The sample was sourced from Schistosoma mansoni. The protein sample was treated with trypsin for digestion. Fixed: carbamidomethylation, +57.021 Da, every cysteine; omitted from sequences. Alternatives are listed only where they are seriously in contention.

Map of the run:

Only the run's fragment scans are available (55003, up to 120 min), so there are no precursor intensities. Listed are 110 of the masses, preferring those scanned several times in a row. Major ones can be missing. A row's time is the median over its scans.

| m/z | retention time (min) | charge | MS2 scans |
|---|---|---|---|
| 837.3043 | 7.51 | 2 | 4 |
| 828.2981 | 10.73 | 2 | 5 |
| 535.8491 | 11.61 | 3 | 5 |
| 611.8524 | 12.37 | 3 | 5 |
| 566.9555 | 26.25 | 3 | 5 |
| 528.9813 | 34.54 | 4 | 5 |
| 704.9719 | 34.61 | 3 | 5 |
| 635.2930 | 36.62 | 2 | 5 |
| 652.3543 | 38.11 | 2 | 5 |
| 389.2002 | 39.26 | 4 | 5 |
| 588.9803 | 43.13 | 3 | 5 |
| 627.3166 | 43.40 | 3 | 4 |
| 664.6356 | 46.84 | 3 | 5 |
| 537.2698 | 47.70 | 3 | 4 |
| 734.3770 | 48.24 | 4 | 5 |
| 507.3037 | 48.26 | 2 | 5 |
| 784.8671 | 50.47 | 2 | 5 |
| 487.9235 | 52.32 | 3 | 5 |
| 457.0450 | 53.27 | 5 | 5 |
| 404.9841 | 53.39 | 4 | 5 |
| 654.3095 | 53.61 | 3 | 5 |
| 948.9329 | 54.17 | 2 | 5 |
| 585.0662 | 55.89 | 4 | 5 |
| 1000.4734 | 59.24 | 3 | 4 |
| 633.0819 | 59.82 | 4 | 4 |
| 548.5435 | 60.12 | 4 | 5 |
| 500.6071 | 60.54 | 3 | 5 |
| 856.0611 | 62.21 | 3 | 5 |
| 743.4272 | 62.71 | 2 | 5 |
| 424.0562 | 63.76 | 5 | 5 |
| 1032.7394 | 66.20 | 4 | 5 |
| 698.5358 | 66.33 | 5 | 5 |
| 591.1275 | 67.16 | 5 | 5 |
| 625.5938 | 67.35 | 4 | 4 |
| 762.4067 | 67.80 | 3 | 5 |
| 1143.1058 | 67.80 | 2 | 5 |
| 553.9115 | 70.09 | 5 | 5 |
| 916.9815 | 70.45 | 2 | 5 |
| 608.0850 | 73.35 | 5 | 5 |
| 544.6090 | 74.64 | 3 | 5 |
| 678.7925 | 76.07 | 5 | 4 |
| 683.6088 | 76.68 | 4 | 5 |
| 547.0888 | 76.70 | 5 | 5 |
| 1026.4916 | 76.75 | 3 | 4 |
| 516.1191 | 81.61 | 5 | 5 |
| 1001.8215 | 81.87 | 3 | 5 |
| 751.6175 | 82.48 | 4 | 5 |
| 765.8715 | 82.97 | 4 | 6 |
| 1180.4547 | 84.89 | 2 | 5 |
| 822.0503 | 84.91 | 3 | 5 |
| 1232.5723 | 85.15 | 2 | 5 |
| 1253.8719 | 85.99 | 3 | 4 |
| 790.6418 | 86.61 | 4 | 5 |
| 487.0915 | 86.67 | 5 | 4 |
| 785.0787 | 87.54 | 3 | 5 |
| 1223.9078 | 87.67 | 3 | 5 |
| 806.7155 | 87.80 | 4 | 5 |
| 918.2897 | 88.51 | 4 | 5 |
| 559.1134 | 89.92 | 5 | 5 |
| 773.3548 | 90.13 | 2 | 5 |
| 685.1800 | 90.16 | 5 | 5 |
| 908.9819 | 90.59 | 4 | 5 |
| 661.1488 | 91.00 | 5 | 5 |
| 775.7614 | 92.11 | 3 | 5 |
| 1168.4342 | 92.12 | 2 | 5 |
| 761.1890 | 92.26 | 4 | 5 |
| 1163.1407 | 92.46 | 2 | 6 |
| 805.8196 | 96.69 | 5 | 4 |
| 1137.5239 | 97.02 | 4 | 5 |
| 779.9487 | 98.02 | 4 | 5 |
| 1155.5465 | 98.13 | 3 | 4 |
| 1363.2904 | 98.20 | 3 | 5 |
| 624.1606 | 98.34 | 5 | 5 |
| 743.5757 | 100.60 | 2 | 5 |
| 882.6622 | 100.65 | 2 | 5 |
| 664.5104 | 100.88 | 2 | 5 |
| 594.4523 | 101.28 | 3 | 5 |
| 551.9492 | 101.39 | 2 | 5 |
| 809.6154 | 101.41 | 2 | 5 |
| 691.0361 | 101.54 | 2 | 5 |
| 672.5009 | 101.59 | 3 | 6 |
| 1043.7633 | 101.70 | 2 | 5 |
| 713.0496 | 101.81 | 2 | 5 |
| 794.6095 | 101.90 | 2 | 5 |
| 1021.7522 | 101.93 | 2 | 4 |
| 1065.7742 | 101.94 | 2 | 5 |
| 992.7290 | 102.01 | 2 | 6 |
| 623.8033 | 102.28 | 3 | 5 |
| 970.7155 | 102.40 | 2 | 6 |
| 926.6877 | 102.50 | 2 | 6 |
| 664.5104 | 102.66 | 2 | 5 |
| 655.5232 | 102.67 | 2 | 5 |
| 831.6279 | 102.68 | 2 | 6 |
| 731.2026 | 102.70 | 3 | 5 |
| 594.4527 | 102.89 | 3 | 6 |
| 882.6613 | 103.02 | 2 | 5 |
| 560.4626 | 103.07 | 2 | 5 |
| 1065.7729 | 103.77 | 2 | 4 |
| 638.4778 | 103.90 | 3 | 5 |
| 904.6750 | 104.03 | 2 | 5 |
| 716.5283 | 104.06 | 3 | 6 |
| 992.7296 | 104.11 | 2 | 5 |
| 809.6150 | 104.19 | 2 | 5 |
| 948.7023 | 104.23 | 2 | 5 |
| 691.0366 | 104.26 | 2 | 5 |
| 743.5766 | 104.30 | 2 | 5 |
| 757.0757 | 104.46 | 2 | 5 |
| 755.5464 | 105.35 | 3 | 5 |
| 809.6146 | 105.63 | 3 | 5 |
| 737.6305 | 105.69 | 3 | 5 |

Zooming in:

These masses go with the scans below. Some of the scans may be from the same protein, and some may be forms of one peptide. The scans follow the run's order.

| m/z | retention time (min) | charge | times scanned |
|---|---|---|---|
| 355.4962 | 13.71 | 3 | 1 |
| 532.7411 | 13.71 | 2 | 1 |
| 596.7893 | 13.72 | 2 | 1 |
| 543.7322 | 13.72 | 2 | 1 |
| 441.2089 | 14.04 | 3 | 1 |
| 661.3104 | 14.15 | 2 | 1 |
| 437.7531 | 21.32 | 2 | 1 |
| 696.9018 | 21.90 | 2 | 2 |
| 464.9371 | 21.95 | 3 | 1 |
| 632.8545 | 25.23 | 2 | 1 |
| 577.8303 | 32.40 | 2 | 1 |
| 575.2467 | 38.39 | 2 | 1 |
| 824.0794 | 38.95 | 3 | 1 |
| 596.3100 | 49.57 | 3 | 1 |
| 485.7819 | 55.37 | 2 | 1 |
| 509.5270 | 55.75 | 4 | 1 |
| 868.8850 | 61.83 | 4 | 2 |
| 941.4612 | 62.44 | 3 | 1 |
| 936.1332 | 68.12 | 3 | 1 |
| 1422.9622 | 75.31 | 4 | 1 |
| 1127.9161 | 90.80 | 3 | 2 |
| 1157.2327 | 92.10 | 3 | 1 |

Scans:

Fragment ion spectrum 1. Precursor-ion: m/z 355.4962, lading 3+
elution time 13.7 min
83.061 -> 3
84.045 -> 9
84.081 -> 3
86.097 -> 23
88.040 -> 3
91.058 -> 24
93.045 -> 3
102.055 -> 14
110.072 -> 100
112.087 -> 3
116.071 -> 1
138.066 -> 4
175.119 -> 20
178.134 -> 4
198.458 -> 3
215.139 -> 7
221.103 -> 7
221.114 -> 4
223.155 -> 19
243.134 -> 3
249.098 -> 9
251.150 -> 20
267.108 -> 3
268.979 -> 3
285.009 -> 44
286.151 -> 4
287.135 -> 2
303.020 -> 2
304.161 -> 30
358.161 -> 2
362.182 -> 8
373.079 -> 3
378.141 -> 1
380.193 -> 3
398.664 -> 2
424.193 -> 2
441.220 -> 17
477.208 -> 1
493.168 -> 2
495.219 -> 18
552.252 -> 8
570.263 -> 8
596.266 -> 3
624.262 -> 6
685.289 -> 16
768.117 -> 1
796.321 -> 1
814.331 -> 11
Shortlist:
1. HLEDEHER (99%)
Peak identities: 84.045 [E-H2O immonium]; 86.097 [L/I immonium]; 88.040 [D immonium]; 102.055 [E immonium]; 110.072 [H immonium]; 112.087 [R-NH3 immonium]; 175.119 [y1]; 215.139 [int. LE-CO]; 221.114 [y3++]; 223.155 [a2]; 243.134 [int. LE]; 249.098 [int. EH-H2O]; 251.150 [b2]; 267.108 [int. EH]; 286.151 [y2-H2O]; 287.135 [y2-NH3]; 304.161 [y2]; 358.161 [int. LED]; 362.182 [b3-H2O]; 380.193 [b3]; 398.664 [y6-H2O++]; 424.193 [y3-NH3]; 441.220 [y3]; 477.208 [b4-H2O]; 495.219 [b4]; 552.252 [y4-H2O]; 570.263 [y4]; 596.266 [a5]; 624.262 [b5]; 685.289 [y5]; 796.321 [y6-H2O]; 814.331 [y6]

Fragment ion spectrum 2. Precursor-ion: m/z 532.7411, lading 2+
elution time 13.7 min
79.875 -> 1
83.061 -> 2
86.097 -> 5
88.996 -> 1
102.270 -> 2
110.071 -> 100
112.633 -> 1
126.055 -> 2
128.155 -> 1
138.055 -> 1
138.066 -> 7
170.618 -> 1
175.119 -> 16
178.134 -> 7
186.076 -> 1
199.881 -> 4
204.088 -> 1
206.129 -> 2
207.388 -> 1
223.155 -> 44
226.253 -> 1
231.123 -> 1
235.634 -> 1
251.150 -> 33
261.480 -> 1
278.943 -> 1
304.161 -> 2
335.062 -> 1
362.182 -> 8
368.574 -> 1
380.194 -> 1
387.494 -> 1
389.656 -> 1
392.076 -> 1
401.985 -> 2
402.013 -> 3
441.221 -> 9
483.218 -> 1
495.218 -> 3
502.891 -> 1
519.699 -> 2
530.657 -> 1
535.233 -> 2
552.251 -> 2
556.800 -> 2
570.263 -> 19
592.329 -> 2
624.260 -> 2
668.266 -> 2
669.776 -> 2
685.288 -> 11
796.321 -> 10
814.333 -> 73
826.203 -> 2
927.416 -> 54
The same neutral mass as scan 1, at another charge and at about the same time. The peaks in common include scan 1's b4, b5, y1, y2, y3, y4, y5 and y6.
Shortlist:
1. HLEDEHER (99%)
Peak identities: 86.097 [L/I immonium]; 110.071 [H immonium]; 175.119 [y1]; 223.155 [a2]; 251.150 [b2]; 304.161 [y2]; 362.182 [b3-H2O]; 380.194 [b3]; 441.221 [y3]; 495.218 [b4]; 552.251 [y4-H2O]; 570.263 [y4]; 624.260 [b5]; 668.266 [y5-NH3]; 685.288 [y5]; 796.321 [y6-H2O]; 814.333 [y6]; 927.416 [y7]

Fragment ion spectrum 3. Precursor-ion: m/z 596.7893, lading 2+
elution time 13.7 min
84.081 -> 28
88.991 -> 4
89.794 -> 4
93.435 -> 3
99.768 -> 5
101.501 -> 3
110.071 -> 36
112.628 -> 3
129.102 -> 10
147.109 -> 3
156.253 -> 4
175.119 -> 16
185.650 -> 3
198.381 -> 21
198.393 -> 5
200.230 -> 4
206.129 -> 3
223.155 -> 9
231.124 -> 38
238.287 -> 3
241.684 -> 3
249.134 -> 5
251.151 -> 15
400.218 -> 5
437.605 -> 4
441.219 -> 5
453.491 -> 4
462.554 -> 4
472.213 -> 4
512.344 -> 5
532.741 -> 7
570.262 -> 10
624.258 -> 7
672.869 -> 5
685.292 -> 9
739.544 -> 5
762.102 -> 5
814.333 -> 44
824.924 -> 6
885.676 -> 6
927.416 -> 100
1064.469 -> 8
Against scan 2, the neutral mass is about 128.10 Da heavier. Recurring here: that scan's y1, y3, y4, y5, y6 and y7.
Shortlist:
1. KHLEDEHER (99%)
Peak identities: 84.081 [K-NH3 immonium]; 110.071 [H immonium]; 175.119 [y1]; 223.155 [int. HL-CO]; 249.134 [b2-NH3]; 251.151 [int. HL]; 441.219 [y3]; 532.741 [y8++]; 570.262 [y4]; 685.292 [y5]; 814.333 [y6]; 927.416 [y7]; 1064.469 [y8]

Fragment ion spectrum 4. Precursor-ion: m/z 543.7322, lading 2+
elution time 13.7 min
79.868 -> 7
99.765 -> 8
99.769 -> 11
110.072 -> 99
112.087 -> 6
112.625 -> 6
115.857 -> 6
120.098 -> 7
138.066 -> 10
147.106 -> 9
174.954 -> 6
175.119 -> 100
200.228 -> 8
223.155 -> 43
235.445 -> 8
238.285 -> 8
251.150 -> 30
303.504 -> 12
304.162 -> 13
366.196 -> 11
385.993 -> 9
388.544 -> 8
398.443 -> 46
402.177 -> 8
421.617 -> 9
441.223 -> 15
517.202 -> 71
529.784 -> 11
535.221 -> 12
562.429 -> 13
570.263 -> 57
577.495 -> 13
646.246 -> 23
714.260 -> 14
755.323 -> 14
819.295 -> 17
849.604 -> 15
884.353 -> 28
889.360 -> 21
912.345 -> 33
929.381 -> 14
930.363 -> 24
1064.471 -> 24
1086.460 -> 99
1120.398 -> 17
Against scan 2, this peptide measures about 21.98 Da heavier. Shared peaks include that scan's b2, y1, y2, y3 and y4. Moved by the same mass: scan 2's b3 to 402.177, b4 to 517.202, b5 to 646.246.
Shortlist:
1. HLEDEHER with a sodium ion in place of a proton (+21.982 Da); the site is not settled (90%)
Peak identities: 110.072 [H immonium]; 112.087 [R-NH3 immonium]; 175.119 [y1]; 223.155 [a2]; 251.150 [b2]; 304.162 [y2]; 402.177 [b3]; 441.223 [y3]; 517.202 [b4]; 535.221 [p-NH3++]; 570.263 [y4]; 646.246 [b5]; 819.295 [y6-NH3]; 884.353 [a7]; 912.345 [b7]; 1086.460 [p]

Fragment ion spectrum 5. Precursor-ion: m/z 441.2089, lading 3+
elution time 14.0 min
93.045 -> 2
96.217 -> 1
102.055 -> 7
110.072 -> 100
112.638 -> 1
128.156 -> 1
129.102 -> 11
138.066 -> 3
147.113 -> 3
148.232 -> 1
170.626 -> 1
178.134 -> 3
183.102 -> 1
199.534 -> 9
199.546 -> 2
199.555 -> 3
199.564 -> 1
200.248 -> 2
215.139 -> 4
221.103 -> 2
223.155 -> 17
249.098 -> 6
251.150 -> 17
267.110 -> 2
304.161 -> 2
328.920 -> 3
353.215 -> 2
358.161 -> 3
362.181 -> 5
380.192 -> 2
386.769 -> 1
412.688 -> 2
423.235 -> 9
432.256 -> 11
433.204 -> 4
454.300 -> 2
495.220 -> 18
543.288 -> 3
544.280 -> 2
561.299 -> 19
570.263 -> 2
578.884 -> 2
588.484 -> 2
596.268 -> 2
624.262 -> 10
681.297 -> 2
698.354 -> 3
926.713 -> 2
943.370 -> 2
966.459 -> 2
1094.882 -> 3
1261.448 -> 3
Compared with scan 2, this peptide measures about 257.14 Da heavier. Recurring here: that scan's b2, b3, b4 and b5. Moved by the same mass: scan 2's y1 to 432.256 (y3 here), y2 to 561.299 (y4 here), y3 to 698.354 (y5 here).
Shortlist:
1. HLEDEHEREK (99%)
Peak identities: 102.055 [E immonium]; 110.072 [H immonium]; 129.102 [y1-H2O]; 147.113 [y1]; 223.155 [a2]; 249.098 [int. EH-H2O]; 251.150 [b2]; 267.110 [int. EH]; 358.161 [int. LED]; 362.181 [b3-H2O]; 380.192 [b3]; 432.256 [y3]; 495.220 [b4]; 543.288 [y4-H2O]; 561.299 [y4]; 596.268 [a5]; 624.262 [b5]; 698.354 [y5]

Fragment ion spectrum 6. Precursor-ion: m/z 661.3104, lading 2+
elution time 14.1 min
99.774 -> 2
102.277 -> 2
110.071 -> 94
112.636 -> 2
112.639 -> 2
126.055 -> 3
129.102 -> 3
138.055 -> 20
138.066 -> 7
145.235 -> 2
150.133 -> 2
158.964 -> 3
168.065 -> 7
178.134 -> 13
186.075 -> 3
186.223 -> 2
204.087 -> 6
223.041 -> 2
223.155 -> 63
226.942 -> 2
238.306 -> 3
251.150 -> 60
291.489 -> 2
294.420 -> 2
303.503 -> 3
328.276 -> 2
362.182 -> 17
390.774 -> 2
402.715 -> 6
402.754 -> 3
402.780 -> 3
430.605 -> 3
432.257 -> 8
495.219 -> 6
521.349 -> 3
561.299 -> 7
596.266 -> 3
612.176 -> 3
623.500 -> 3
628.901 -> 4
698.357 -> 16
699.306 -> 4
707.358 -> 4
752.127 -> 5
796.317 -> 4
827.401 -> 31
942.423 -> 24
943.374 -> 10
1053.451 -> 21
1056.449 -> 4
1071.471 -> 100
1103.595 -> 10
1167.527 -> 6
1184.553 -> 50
The same neutral mass as scan 5, at another charge and at about the same time. Shared peaks include scan 5's b2, b4, y3, y4 and y5.
Shortlist:
1. HLEDEHEREK (99%)
Peak identities: 110.071 [H immonium]; 129.102 [y1-H2O]; 223.155 [a2]; 251.150 [b2]; 362.182 [b3-H2O]; 432.257 [y3]; 495.219 [b4]; 561.299 [y4]; 698.357 [y5]; 827.401 [y6]; 942.423 [y7]; 1053.451 [y8-H2O]; 1071.471 [y8]; 1167.527 [y9-NH3]; 1184.553 [y9]

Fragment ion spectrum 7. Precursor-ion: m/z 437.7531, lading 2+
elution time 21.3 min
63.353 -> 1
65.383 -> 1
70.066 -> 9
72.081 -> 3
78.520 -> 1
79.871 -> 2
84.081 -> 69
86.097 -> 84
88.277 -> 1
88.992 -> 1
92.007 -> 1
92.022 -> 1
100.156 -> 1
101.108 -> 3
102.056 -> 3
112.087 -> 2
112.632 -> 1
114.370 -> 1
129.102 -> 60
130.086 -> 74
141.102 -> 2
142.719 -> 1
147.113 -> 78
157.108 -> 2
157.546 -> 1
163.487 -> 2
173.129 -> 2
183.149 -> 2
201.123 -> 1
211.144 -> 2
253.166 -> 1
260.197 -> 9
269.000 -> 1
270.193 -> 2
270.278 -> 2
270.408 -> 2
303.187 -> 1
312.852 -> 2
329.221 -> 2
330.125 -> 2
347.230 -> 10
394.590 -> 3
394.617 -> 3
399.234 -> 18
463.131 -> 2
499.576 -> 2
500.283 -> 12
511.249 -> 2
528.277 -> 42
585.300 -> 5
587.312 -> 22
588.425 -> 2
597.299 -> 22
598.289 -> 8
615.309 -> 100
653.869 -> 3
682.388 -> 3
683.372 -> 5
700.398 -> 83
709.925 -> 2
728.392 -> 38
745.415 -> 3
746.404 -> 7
Shortlist:
1. RLEESLK (99%)
Peak identities: 84.081 [K-NH3 immonium]; 86.097 [L/I immonium]; 101.108 [K immonium]; 102.056 [E immonium]; 112.087 [R-NH3 immonium]; 129.102 [y1-H2O]; 130.086 [y1-NH3]; 147.113 [y1]; 173.129 [int. SL-CO]; 201.123 [int. SL]; 253.166 [b2-NH3]; 260.197 [y2]; 270.193 [b2]; 329.221 [y3-H2O]; 347.230 [y3]; 399.234 [b3]; 500.283 [a4]; 511.249 [b4-NH3]; 528.277 [b4]; 587.312 [a5]; 597.299 [b5-H2O]; 598.289 [b5-NH3]; 615.309 [b5]; 700.398 [a6]; 728.392 [b6]

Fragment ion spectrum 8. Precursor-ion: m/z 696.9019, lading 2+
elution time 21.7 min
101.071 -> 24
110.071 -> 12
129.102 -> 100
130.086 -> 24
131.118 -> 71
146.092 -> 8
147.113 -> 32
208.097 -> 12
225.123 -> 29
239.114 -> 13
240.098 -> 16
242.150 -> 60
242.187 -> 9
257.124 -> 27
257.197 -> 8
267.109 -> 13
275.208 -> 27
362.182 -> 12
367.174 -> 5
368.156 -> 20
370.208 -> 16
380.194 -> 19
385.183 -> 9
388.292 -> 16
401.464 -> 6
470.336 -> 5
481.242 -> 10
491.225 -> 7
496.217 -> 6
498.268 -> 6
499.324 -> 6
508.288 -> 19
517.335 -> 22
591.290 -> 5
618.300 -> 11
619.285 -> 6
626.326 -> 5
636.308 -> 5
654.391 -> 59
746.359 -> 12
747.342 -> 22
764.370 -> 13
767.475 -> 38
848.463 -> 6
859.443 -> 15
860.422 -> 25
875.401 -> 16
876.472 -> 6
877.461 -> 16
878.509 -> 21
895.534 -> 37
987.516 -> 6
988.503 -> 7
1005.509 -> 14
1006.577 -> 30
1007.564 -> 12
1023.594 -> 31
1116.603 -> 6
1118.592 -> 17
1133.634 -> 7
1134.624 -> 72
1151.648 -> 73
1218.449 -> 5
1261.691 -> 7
Shortlist:
1. LQQQQLHELKK (99%)
Peak identities: 101.071 [Q immonium]; 110.071 [H immonium]; 129.102 [y1-H2O]; 130.086 [y1-NH3]; 147.113 [y1]; 225.123 [b2-NH3]; 239.114 [int. HE-CO]; 242.150 [b2]; 242.187 [int. LK]; 257.124 [int. QQ]; 257.197 [y2-H2O]; 267.109 [int. HE]; 275.208 [y2]; 362.182 [int. LHE-H2O]; 370.208 [b3]; 380.194 [int. LHE]; 385.183 [int. QQQ]; 388.292 [y3]; 481.242 [b4-NH3]; 498.268 [b4]; 499.324 [y4-H2O]; 508.288 [int. HELK]; 517.335 [y4]; 626.326 [b5]; 654.391 [y5]; 767.475 [y6]; 859.443 [b7-NH3]; 876.472 [b7]; 878.509 [y7-NH3]; 895.534 [y7]; 1005.509 [b8]; 1006.577 [y8-NH3]; 1023.594 [y8]; 1118.592 [b9]; 1133.634 [y9-H2O]; 1134.624 [y9-NH3]; 1151.648 [y9]; 1261.691 [y10-H2O]

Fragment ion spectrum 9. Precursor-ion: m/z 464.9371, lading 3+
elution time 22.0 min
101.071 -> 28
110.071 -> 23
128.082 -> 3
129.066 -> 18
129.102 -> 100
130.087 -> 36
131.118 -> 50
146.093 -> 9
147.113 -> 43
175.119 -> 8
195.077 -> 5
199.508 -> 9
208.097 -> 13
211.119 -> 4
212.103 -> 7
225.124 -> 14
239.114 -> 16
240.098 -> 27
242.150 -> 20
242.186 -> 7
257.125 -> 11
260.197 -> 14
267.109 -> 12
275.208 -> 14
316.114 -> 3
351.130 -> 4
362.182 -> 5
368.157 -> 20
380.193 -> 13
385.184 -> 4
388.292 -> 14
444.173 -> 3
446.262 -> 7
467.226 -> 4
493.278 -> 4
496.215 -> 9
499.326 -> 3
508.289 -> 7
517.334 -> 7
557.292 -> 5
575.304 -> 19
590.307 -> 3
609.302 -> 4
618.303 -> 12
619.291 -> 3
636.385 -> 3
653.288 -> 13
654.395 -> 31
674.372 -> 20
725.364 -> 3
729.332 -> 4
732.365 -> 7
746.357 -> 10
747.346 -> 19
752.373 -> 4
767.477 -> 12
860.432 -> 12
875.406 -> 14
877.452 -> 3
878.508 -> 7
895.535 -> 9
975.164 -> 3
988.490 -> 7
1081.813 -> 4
Same neutral mass as scan 8, in a different charge state and at about the same time. Shared peaks include that scan's b2, y1, y2, y3, y4, y5, y6 and y7.
Shortlist:
1. LQQQQLHELKK (99%)
Peak identities: 101.071 [Q immonium]; 110.071 [H immonium]; 129.102 [y1-H2O]; 130.087 [y1-NH3]; 147.113 [y1]; 225.124 [b2-NH3]; 242.150 [b2]; 275.208 [y2]; 362.182 [int. LHE-H2O]; 380.193 [int. LHE]; 385.184 [int. QQQ]; 388.292 [y3]; 493.278 [int. LHEL]; 499.326 [y4-H2O]; 508.289 [int. HELK]; 517.334 [y4]; 609.302 [b5-NH3]; 636.385 [y5-H2O]; 654.395 [y5]; 767.477 [y6]; 878.508 [y7-NH3]; 895.535 [y7]; 988.490 [b8-NH3]

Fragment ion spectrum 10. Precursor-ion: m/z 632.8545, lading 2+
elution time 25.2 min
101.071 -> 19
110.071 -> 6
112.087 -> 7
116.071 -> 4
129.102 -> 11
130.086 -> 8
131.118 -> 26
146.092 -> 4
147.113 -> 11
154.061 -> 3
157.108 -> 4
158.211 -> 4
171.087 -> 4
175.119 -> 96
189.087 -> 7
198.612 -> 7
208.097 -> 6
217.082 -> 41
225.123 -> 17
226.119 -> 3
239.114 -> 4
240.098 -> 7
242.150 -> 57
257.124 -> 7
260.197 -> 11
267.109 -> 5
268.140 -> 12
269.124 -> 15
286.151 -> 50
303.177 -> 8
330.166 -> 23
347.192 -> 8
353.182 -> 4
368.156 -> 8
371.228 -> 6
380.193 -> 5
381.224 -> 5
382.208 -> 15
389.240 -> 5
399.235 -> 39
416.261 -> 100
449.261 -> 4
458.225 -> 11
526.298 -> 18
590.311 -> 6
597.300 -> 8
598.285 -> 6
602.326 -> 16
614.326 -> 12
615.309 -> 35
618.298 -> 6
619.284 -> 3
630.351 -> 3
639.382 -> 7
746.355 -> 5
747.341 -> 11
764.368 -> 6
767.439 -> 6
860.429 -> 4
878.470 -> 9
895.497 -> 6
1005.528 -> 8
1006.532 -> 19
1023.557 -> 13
Relative to scan 8, this peptide measures about 128.09 Da lighter. Recurring here: scan 8's b2 and y1. Moved by the same mass: that scan's y3 to 260.197 (y2 here), y4 to 389.240 (y3 here), y5 to 526.298 (y4 here), y6 to 639.382 (y5 here), y7 to 767.439 (y6 here).
Shortlist:
1. LQQQQLHELK (99%)
Peak identities: 101.071 [Q immonium]; 110.071 [H immonium]; 129.102 [y1-H2O]; 130.086 [y1-NH3]; 147.113 [y1]; 225.123 [b2-NH3]; 242.150 [b2]; 260.197 [y2]; 353.182 [b3-NH3]; 371.228 [y3-H2O]; 380.193 [int. LHE]; 389.240 [y3]; 526.298 [y4]; 639.382 [y5]; 767.439 [y6]; 878.470 [y7-NH3]; 895.497 [y7]; 1006.532 [y8-NH3]; 1023.557 [y8]

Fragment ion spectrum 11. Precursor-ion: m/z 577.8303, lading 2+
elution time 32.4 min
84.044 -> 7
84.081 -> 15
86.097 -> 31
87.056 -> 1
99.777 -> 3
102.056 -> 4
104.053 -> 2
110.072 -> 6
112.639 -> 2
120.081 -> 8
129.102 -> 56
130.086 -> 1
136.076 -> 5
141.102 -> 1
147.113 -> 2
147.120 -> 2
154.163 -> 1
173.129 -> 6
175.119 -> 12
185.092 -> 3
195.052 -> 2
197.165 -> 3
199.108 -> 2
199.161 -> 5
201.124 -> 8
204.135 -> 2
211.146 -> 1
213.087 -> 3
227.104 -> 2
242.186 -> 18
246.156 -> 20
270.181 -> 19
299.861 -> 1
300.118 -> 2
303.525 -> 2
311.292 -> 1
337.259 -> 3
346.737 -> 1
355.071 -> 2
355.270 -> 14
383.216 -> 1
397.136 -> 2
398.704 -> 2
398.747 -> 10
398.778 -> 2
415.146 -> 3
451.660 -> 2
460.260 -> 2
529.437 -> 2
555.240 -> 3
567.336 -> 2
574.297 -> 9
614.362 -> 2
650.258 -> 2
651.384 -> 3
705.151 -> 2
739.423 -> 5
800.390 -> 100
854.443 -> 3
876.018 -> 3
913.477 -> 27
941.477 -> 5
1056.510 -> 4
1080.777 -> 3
Shortlist:
1. IKIPENVDAR (99%)
Peak identities: 84.044 [E-H2O immonium]; 84.081 [K-NH3 immonium]; 86.097 [L/I immonium]; 87.056 [N immonium]; 102.056 [E immonium]; 175.119 [y1]; 199.108 [int. PE-CO]; 211.146 [int. IP]; 227.104 [int. PE]; 242.186 [b2]; 246.156 [y2]; 337.259 [b3-H2O]; 355.270 [b3]; 555.240 [int. PENVD]; 574.297 [y5]; 800.390 [y7]; 913.477 [y8]

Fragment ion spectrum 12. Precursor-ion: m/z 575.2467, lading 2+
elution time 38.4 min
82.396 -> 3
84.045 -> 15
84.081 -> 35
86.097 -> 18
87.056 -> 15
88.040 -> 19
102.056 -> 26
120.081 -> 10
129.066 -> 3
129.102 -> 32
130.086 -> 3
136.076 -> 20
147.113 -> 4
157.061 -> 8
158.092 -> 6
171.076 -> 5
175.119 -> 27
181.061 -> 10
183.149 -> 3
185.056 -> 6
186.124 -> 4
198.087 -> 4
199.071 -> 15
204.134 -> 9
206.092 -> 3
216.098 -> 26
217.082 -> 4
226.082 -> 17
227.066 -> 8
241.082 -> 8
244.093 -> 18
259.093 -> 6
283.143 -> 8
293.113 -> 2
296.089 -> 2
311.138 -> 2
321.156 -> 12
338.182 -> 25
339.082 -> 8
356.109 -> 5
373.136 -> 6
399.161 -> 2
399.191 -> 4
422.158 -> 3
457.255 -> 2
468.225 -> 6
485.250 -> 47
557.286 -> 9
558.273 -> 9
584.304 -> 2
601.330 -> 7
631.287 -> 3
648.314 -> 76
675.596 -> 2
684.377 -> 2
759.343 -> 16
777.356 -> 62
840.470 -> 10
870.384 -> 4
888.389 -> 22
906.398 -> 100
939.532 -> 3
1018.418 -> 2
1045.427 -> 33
Shortlist:
1. NEEEYFYR (99%)
Peak identities: 84.045 [E-H2O immonium]; 87.056 [a1]; 102.056 [E immonium]; 120.081 [F immonium]; 136.076 [Y immonium]; 158.092 [y1-NH3]; 175.119 [y1]; 216.098 [a2]; 226.082 [b2-H2O]; 227.066 [b2-NH3]; 241.082 [int. EE-H2O]; 244.093 [b2]; 259.093 [int. EE]; 283.143 [int. YF-CO]; 293.113 [int. EY]; 311.138 [int. YF]; 321.156 [y2-NH3]; 338.182 [y2]; 356.109 [b3-NH3]; 373.136 [b3]; 422.158 [int. EEY]; 468.225 [y3-NH3]; 485.250 [y3]; 631.287 [y4-NH3]; 648.314 [y4]; 759.343 [y5-H2O]; 777.356 [y5]; 888.389 [y6-H2O]; 906.398 [y6]; 1018.418 [y7-NH3]

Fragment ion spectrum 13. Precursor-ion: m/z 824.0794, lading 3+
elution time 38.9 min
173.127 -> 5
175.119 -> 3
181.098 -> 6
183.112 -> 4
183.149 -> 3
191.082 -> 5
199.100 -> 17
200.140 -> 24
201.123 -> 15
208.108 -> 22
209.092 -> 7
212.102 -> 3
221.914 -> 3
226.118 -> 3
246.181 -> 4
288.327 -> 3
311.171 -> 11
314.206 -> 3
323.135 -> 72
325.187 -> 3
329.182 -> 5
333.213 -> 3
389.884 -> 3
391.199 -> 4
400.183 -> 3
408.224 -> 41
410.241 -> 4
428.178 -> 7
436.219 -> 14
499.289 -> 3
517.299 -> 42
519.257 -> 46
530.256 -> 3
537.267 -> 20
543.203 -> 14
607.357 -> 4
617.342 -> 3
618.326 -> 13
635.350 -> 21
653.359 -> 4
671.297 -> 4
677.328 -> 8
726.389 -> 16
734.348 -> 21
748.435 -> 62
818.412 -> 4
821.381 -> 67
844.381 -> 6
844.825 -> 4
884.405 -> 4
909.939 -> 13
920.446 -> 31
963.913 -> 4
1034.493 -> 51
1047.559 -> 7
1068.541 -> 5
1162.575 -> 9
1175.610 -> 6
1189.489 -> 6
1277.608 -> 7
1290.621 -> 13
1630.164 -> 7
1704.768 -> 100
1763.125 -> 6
Shortlist:
1. QPNITVLPSNEDKNVSGCPSSVK (99%)
Peak identities: 173.127 [int. TV-CO]; 183.112 [int. TV-H2O]; 201.123 [int. TV]; 208.108 [b2-H2O]; 209.092 [b2-NH3]; 212.102 [int. PN]; 226.118 [b2]; 246.181 [y2]; 311.171 [int. NIT-H2O]; 314.206 [int. ITV]; 323.135 [b3-NH3]; 325.187 [int. PNI]; 329.182 [int. NIT]; 333.213 [y3]; 428.178 [int. PSNE]; 436.219 [b4-NH3]; 499.289 [y5-H2O]; 517.299 [y5]; 537.267 [b5-NH3]; 543.203 [int. PSNED]; 635.350 [b6-H2O]; 653.359 [b6]; 671.297 [int. PSNEDK]; 677.328 [y6]; 734.348 [y7]; 748.435 [b7-H2O]; 818.412 [p-NH3+++]; 821.381 [y8]; 844.381 [y16-NH3++]; 920.446 [y9]; 1034.493 [y10]; 1047.559 [b10-NH3]; 1162.575 [y11]; 1175.610 [b11-H2O]; 1277.608 [y12]; 1290.621 [b12-H2O]; 1704.768 [y16]

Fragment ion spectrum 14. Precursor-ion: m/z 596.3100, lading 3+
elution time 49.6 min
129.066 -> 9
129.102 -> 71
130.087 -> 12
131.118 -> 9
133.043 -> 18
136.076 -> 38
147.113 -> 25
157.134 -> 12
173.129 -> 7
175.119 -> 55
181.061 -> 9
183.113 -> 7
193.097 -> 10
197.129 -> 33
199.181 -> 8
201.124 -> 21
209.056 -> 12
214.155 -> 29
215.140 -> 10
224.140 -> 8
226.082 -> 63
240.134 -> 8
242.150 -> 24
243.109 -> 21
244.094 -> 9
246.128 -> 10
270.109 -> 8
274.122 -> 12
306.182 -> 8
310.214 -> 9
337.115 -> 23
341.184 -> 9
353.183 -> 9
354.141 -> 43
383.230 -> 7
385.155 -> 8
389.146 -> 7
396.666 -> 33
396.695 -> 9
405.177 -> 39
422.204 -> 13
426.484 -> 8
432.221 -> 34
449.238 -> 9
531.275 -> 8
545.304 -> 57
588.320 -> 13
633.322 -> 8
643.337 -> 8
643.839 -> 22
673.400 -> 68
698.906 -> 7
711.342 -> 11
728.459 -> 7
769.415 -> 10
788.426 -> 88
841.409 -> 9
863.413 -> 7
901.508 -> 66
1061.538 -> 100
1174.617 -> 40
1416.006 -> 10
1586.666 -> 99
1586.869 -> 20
Shortlist:
1. ENQIQLCLDKIQER (99%)
Peak identities: 133.043 [C(cam) immonium]; 175.119 [y1]; 214.155 [int. QI-CO]; 226.082 [b2-H2O]; 242.150 [int. QI]; 243.109 [int. NQ]; 244.094 [b2]; 246.128 [int. LC-CO]; 274.122 [int. LC]; 354.141 [b3-H2O]; 389.146 [int. CLD]; 432.221 [y3]; 531.275 [y8++]; 545.304 [y4]; 643.337 [y10-NH3++]; 673.400 [y5]; 788.426 [y6]; 901.508 [y7]; 1061.538 [y8]; 1174.617 [y9]

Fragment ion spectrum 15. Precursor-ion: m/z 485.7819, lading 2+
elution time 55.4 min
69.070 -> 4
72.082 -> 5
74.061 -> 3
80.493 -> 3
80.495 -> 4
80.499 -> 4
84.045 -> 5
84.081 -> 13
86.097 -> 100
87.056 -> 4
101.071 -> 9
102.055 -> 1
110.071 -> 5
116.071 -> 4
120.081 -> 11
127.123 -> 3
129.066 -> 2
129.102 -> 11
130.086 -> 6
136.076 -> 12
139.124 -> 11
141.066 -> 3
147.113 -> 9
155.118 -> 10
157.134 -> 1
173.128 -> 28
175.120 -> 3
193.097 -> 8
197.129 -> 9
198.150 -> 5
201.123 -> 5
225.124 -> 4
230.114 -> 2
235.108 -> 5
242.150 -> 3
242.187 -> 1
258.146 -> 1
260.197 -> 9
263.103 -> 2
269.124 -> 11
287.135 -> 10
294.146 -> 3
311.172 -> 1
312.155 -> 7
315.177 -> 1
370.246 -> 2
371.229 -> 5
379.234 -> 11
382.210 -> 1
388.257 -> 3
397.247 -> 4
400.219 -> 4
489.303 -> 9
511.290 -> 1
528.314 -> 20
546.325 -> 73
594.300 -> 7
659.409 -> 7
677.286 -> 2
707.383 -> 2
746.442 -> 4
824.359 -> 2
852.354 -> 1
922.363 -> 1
Shortlist:
1. [Gln->pyro-Glu]-QLSIGTQLK (99%)
Peak identities: 74.061 [T immonium]; 84.045 [a1]; 84.081 [K-NH3 immonium]; 86.097 [L/I immonium]; 101.071 [Q immonium]; 129.102 [y1-H2O]; 130.086 [y1-NH3]; 147.113 [y1]; 173.128 [int. LS-CO]; 197.129 [a2]; 201.123 [int. LS]; 225.124 [b2]; 230.114 [int. TQ]; 242.150 [int. QL]; 242.187 [y2-H2O]; 258.146 [int. SIG]; 260.197 [y2]; 269.124 [int. GTQ-H2O]; 287.135 [int. GTQ]; 294.146 [b3-H2O]; 312.155 [b3]; 370.246 [y3-H2O]; 371.229 [y3-NH3]; 388.257 [y3]; 400.219 [int. IGTQ]; 489.303 [y4]; 528.314 [y5-H2O]; 546.325 [y5]; 659.409 [y6]; 746.442 [y7]

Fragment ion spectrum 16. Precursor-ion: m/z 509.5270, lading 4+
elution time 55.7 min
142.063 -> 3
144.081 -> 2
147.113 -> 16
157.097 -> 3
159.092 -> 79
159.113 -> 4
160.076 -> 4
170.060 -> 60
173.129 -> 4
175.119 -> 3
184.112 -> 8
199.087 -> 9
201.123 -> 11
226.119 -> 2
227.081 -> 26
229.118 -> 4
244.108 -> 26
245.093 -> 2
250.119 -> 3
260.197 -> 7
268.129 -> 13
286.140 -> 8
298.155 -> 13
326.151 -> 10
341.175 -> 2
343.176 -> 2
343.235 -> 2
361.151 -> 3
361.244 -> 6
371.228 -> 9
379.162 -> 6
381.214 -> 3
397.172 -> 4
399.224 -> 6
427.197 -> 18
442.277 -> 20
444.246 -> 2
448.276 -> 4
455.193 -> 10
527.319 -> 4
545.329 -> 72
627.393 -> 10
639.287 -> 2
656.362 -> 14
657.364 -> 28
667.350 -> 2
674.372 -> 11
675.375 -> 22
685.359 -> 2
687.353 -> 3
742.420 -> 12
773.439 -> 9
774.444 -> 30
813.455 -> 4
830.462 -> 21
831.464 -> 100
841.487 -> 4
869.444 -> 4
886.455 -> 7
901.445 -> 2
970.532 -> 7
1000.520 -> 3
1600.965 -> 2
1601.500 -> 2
Shortlist:
1. VTDKVFFDIEVDGKPLGR (90%)
Peak identities: 173.129 [a2]; 175.119 [y1]; 201.123 [b2]; 442.277 [y4]; 444.246 [b4]; 627.393 [y6]; 742.420 [y7]; 841.487 [y8]; 970.532 [y9]

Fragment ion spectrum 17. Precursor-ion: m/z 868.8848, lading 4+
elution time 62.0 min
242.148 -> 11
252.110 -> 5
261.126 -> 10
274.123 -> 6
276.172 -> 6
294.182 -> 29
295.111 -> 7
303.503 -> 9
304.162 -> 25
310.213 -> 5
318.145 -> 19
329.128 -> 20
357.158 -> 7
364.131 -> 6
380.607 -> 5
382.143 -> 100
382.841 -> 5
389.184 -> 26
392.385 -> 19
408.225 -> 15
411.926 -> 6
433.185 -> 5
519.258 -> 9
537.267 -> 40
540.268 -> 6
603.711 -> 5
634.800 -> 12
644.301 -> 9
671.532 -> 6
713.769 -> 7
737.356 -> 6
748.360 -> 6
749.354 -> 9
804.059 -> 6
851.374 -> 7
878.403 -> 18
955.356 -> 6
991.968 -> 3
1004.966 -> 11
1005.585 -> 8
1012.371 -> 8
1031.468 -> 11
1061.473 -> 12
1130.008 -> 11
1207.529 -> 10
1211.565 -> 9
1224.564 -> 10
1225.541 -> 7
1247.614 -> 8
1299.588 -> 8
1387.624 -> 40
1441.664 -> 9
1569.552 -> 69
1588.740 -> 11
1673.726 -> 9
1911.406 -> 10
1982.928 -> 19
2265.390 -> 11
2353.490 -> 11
Shortlist:
1. SFM[Oxidation]IQGGDFTNHDGTGGFSIYGDRFPDENFK (90%)
Peak identities: 276.172 [y2-H2O]; 294.182 [y2]; 318.145 [b3-CH4SO]; 364.131 [b3-H2O]; 382.143 [b3]; 389.184 [int. M[Oxidation]IQ]; 408.225 [y3]; 519.258 [y4-H2O]; 537.267 [y4]; 749.354 [y6]; 878.403 [y7-H2O]; 1061.473 [y19++]; 1130.008 [y20++]; 1207.529 [y10-NH3]; 1224.564 [y10]; 1387.624 [y11]

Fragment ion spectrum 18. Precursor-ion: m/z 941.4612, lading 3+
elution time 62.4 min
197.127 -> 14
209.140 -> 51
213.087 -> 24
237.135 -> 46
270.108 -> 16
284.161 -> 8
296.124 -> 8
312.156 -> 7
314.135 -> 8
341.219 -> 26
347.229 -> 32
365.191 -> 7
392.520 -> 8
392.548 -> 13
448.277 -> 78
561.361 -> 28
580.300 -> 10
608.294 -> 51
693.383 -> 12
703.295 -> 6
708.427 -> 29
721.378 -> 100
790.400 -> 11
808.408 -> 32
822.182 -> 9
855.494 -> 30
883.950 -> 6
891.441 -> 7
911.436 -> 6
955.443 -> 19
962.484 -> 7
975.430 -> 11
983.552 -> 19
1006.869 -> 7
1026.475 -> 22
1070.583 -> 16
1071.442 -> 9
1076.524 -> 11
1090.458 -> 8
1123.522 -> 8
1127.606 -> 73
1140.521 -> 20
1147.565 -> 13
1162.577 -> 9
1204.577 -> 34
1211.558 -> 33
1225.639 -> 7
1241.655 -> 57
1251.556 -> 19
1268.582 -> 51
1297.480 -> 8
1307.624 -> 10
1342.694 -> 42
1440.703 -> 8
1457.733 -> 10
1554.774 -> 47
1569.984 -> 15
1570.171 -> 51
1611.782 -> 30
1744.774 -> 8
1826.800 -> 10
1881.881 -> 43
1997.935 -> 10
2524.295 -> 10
Shortlist:
1. HVGAGWLSM[Oxidation]ANAGPDTNGSQFFITTVK (99%)
Peak identities: 209.140 [a2]; 213.087 [int. PD]; 237.135 [b2]; 270.108 [int. GPD]; 296.124 [int. PDT-H2O]; 314.135 [int. PDT]; 347.229 [y3]; 365.191 [b4]; 448.277 [y4]; 561.361 [y5]; 580.300 [a6]; 608.294 [b6]; 693.383 [a7]; 708.427 [y6]; 721.378 [b7]; 790.400 [b8-H2O]; 808.408 [b8]; 855.494 [y7]; 891.441 [b9-CH4SO]; 955.443 [b9]; 962.484 [b10-CH4SO]; 975.430 [b20-H2O++]; 983.552 [y8]; 1026.475 [b10]; 1070.583 [y9]; 1076.524 [b11-CH4SO]; 1127.606 [y10]; 1140.521 [b11]; 1147.565 [b12-CH4SO]; 1204.577 [b13-CH4SO]; 1211.558 [b12]; 1241.655 [y11]; 1251.556 [b13-NH3]; 1268.582 [b13]; 1342.694 [y12]; 1440.703 [y13-NH3]; 1457.733 [y13]; 1554.774 [y14]; 1611.782 [y15]; 1997.935 [y19-NH3]

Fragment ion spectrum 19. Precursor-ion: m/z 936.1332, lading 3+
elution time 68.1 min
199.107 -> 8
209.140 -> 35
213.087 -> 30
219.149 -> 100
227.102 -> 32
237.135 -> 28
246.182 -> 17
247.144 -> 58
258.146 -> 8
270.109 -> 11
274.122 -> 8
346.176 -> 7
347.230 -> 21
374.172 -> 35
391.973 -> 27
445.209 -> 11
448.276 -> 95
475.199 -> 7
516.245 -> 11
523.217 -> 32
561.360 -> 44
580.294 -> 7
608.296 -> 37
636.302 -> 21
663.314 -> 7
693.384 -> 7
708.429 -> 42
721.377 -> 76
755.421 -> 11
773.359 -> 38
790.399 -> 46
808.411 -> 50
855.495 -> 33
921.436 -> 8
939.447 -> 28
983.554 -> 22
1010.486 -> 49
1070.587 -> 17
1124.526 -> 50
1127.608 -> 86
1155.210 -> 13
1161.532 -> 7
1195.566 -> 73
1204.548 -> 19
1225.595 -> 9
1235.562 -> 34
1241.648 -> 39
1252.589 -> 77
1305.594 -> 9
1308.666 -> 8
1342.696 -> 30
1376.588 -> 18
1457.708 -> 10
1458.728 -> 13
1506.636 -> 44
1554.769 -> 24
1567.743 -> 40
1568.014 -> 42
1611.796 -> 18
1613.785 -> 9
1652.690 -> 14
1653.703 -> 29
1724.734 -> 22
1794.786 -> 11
Against scan 18, the neutral mass is about 15.98 Da lighter. Recurring here: scan 18's y7, y8, y9, y10, y11, y12, y14 and y15. Moved by the same mass: that scan's b9 to 939.447, b10 to 1010.486, b11 to 1124.526, b12 to 1195.566, b13 to 1252.589.
Shortlist:
1. HVGAGWLSMANAGPDTNGSQFFITTVK (90%)
Peak identities: 209.140 [a2]; 213.087 [int. PD]; 237.135 [b2]; 246.182 [y2]; 270.109 [int. GPD]; 347.230 [y3]; 448.276 [y4]; 561.360 [y5]; 580.294 [a6]; 608.296 [b6]; 693.384 [a7]; 708.429 [y6]; 721.377 [b7]; 790.399 [b8-H2O]; 808.411 [b8]; 855.495 [y7]; 921.436 [b9-H2O]; 939.447 [b9]; 983.554 [y8]; 1010.486 [b10]; 1070.587 [y9]; 1124.526 [b11]; 1127.608 [y10]; 1195.566 [b12]; 1235.562 [b13-NH3]; 1241.648 [y11]; 1252.589 [b13]; 1342.696 [y12]; 1554.769 [y14]; 1611.796 [y15]
Likely interfering peptide: FVASSFPEFAAFEGDCSALHICSEK, charge 3, m/z 936.08; its peaks: 247.144 [b2]; 523.217 [y4]; 636.302 [y5]; 773.359 [y6]; 1204.548 [y10]; 1376.588 [y12]; 1794.786 [y16]

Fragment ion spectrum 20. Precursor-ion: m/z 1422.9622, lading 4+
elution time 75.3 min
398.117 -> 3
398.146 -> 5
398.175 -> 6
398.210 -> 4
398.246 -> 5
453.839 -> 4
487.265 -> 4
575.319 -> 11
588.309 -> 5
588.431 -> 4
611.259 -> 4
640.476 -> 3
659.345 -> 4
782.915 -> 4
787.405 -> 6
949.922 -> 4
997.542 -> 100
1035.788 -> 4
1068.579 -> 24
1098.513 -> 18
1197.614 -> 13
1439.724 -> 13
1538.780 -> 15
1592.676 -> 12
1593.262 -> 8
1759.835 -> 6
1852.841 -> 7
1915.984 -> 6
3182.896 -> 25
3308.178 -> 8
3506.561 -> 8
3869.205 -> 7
Shortlist: no peptide assigned

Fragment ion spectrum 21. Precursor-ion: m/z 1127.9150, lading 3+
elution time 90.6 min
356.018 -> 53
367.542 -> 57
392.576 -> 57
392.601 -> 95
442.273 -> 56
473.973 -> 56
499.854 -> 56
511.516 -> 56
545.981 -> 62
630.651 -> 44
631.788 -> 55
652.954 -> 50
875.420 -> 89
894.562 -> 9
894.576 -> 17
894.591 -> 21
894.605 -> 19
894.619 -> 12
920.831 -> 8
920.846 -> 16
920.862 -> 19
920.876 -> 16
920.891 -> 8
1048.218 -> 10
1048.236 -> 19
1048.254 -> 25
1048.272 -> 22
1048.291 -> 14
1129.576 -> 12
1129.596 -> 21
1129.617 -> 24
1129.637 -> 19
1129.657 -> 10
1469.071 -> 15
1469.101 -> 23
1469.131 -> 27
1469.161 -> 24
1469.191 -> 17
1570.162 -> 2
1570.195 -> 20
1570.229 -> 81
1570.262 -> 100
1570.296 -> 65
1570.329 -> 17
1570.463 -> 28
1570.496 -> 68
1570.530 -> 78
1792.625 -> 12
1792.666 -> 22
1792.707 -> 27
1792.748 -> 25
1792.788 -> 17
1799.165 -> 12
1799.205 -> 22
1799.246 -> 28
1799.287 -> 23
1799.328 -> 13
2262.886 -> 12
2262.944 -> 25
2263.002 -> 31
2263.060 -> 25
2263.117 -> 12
Shortlist: not identified

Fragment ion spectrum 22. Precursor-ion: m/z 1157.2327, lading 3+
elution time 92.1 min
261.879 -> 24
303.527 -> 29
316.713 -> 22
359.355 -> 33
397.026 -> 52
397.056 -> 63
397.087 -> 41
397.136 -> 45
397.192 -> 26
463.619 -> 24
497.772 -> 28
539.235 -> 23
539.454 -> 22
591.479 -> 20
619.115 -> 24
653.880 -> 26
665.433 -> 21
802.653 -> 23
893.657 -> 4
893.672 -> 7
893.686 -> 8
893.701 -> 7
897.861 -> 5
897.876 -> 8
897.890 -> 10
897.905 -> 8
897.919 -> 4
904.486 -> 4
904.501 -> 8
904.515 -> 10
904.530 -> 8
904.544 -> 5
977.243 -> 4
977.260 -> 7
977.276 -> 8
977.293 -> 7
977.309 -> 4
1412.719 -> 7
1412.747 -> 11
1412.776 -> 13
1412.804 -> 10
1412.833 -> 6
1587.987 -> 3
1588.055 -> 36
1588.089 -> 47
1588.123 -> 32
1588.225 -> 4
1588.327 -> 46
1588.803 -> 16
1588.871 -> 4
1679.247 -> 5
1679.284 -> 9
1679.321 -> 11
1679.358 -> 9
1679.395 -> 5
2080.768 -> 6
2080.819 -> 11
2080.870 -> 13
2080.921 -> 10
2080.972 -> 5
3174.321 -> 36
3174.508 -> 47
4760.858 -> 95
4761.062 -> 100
Shortlist: no reliable match

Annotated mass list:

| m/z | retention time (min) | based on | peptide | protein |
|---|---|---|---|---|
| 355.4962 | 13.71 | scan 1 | HLEDEHER | ATP synthase F1 subunit epsilon (G4VN13) |
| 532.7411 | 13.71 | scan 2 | HLEDEHER | ATP synthase F1 subunit epsilon (G4VN13) |
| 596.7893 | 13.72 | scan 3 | KHLEDEHER | ATP synthase F1 subunit epsilon (G4VN13) |
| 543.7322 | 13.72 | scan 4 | HLEDEHER and a sodium ion in place of a proton (+21.982 Da), position not fixed by the fragments | ATP synthase F1 subunit epsilon (G4VN13) |
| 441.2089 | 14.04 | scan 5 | HLEDEHEREK | ATP synthase F1 subunit epsilon (G4VN13) |
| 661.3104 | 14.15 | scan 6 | HLEDEHEREK | ATP synthase F1 subunit epsilon (G4VN13) |
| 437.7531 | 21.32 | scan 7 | RLEESLK | ATP synthase F1 subunit epsilon (G4VN13) |
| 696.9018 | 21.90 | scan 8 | LQQQQLHELKK | ATP synthase F1 subunit epsilon (G4VN13) |
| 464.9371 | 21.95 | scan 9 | LQQQQLHELKK | ATP synthase F1 subunit epsilon (G4VN13) |
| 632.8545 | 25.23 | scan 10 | LQQQQLHELK | ATP synthase F1 subunit epsilon (G4VN13) |
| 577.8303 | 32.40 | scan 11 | IKIPENVDAR | Nuclear movement protein related (A0A3Q0KLF0) |
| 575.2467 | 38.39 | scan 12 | NEEEYFYR | ATP synthase F1 subunit epsilon (G4VN13) |
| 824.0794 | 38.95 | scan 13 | QPNITVLPSNEDKNVSGCPSSVK | Nuclear movement protein related (A0A3Q0KLF0) |
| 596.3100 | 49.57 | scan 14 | ENQIQLCLDKIQER | Nuclear movement protein related (A0A3Q0KLF0) |
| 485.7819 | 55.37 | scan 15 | [Gln->pyro-Glu]-QLSIGTQLK | CYP |
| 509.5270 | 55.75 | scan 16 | VTDKVFFDIEVDGKPLGR | a variant or close relative of CYP |
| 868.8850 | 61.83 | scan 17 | SFM[Oxidation]IQGGDFTNHDGTGGFSIYGDRFPDENFK | CYP |
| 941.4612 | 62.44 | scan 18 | HVGAGWLSM[Oxidation]ANAGPDTNGSQFFITTVK | CYP |
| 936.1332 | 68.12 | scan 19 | HVGAGWLSMANAGPDTNGSQFFITTVK | CYP |
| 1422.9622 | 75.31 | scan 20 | no label | - |
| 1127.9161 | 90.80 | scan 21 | no label | - |
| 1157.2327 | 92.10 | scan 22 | no label | - |

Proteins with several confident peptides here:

- Scans 1, 2, 3, 4, 5, 6, 7, 8, 9, 10 and 12: 7 peptides of ATP synthase F1 subunit epsilon (G4VN13). These scans cover residues 67-95 and 100-106 of its 119 residues.
- Scans 11, 13 and 14: 3 peptides of Nuclear movement protein related (A0A3Q0KLF0). These scans cover residues 94-116, 159-168 and 214-227 of its 322 residues.
- Scans 15, 16, 17, 18 and 19: 4 peptides of Peptidyl-prolyl cis-trans isomerase B (CYP, Q26551) or of its close relatives.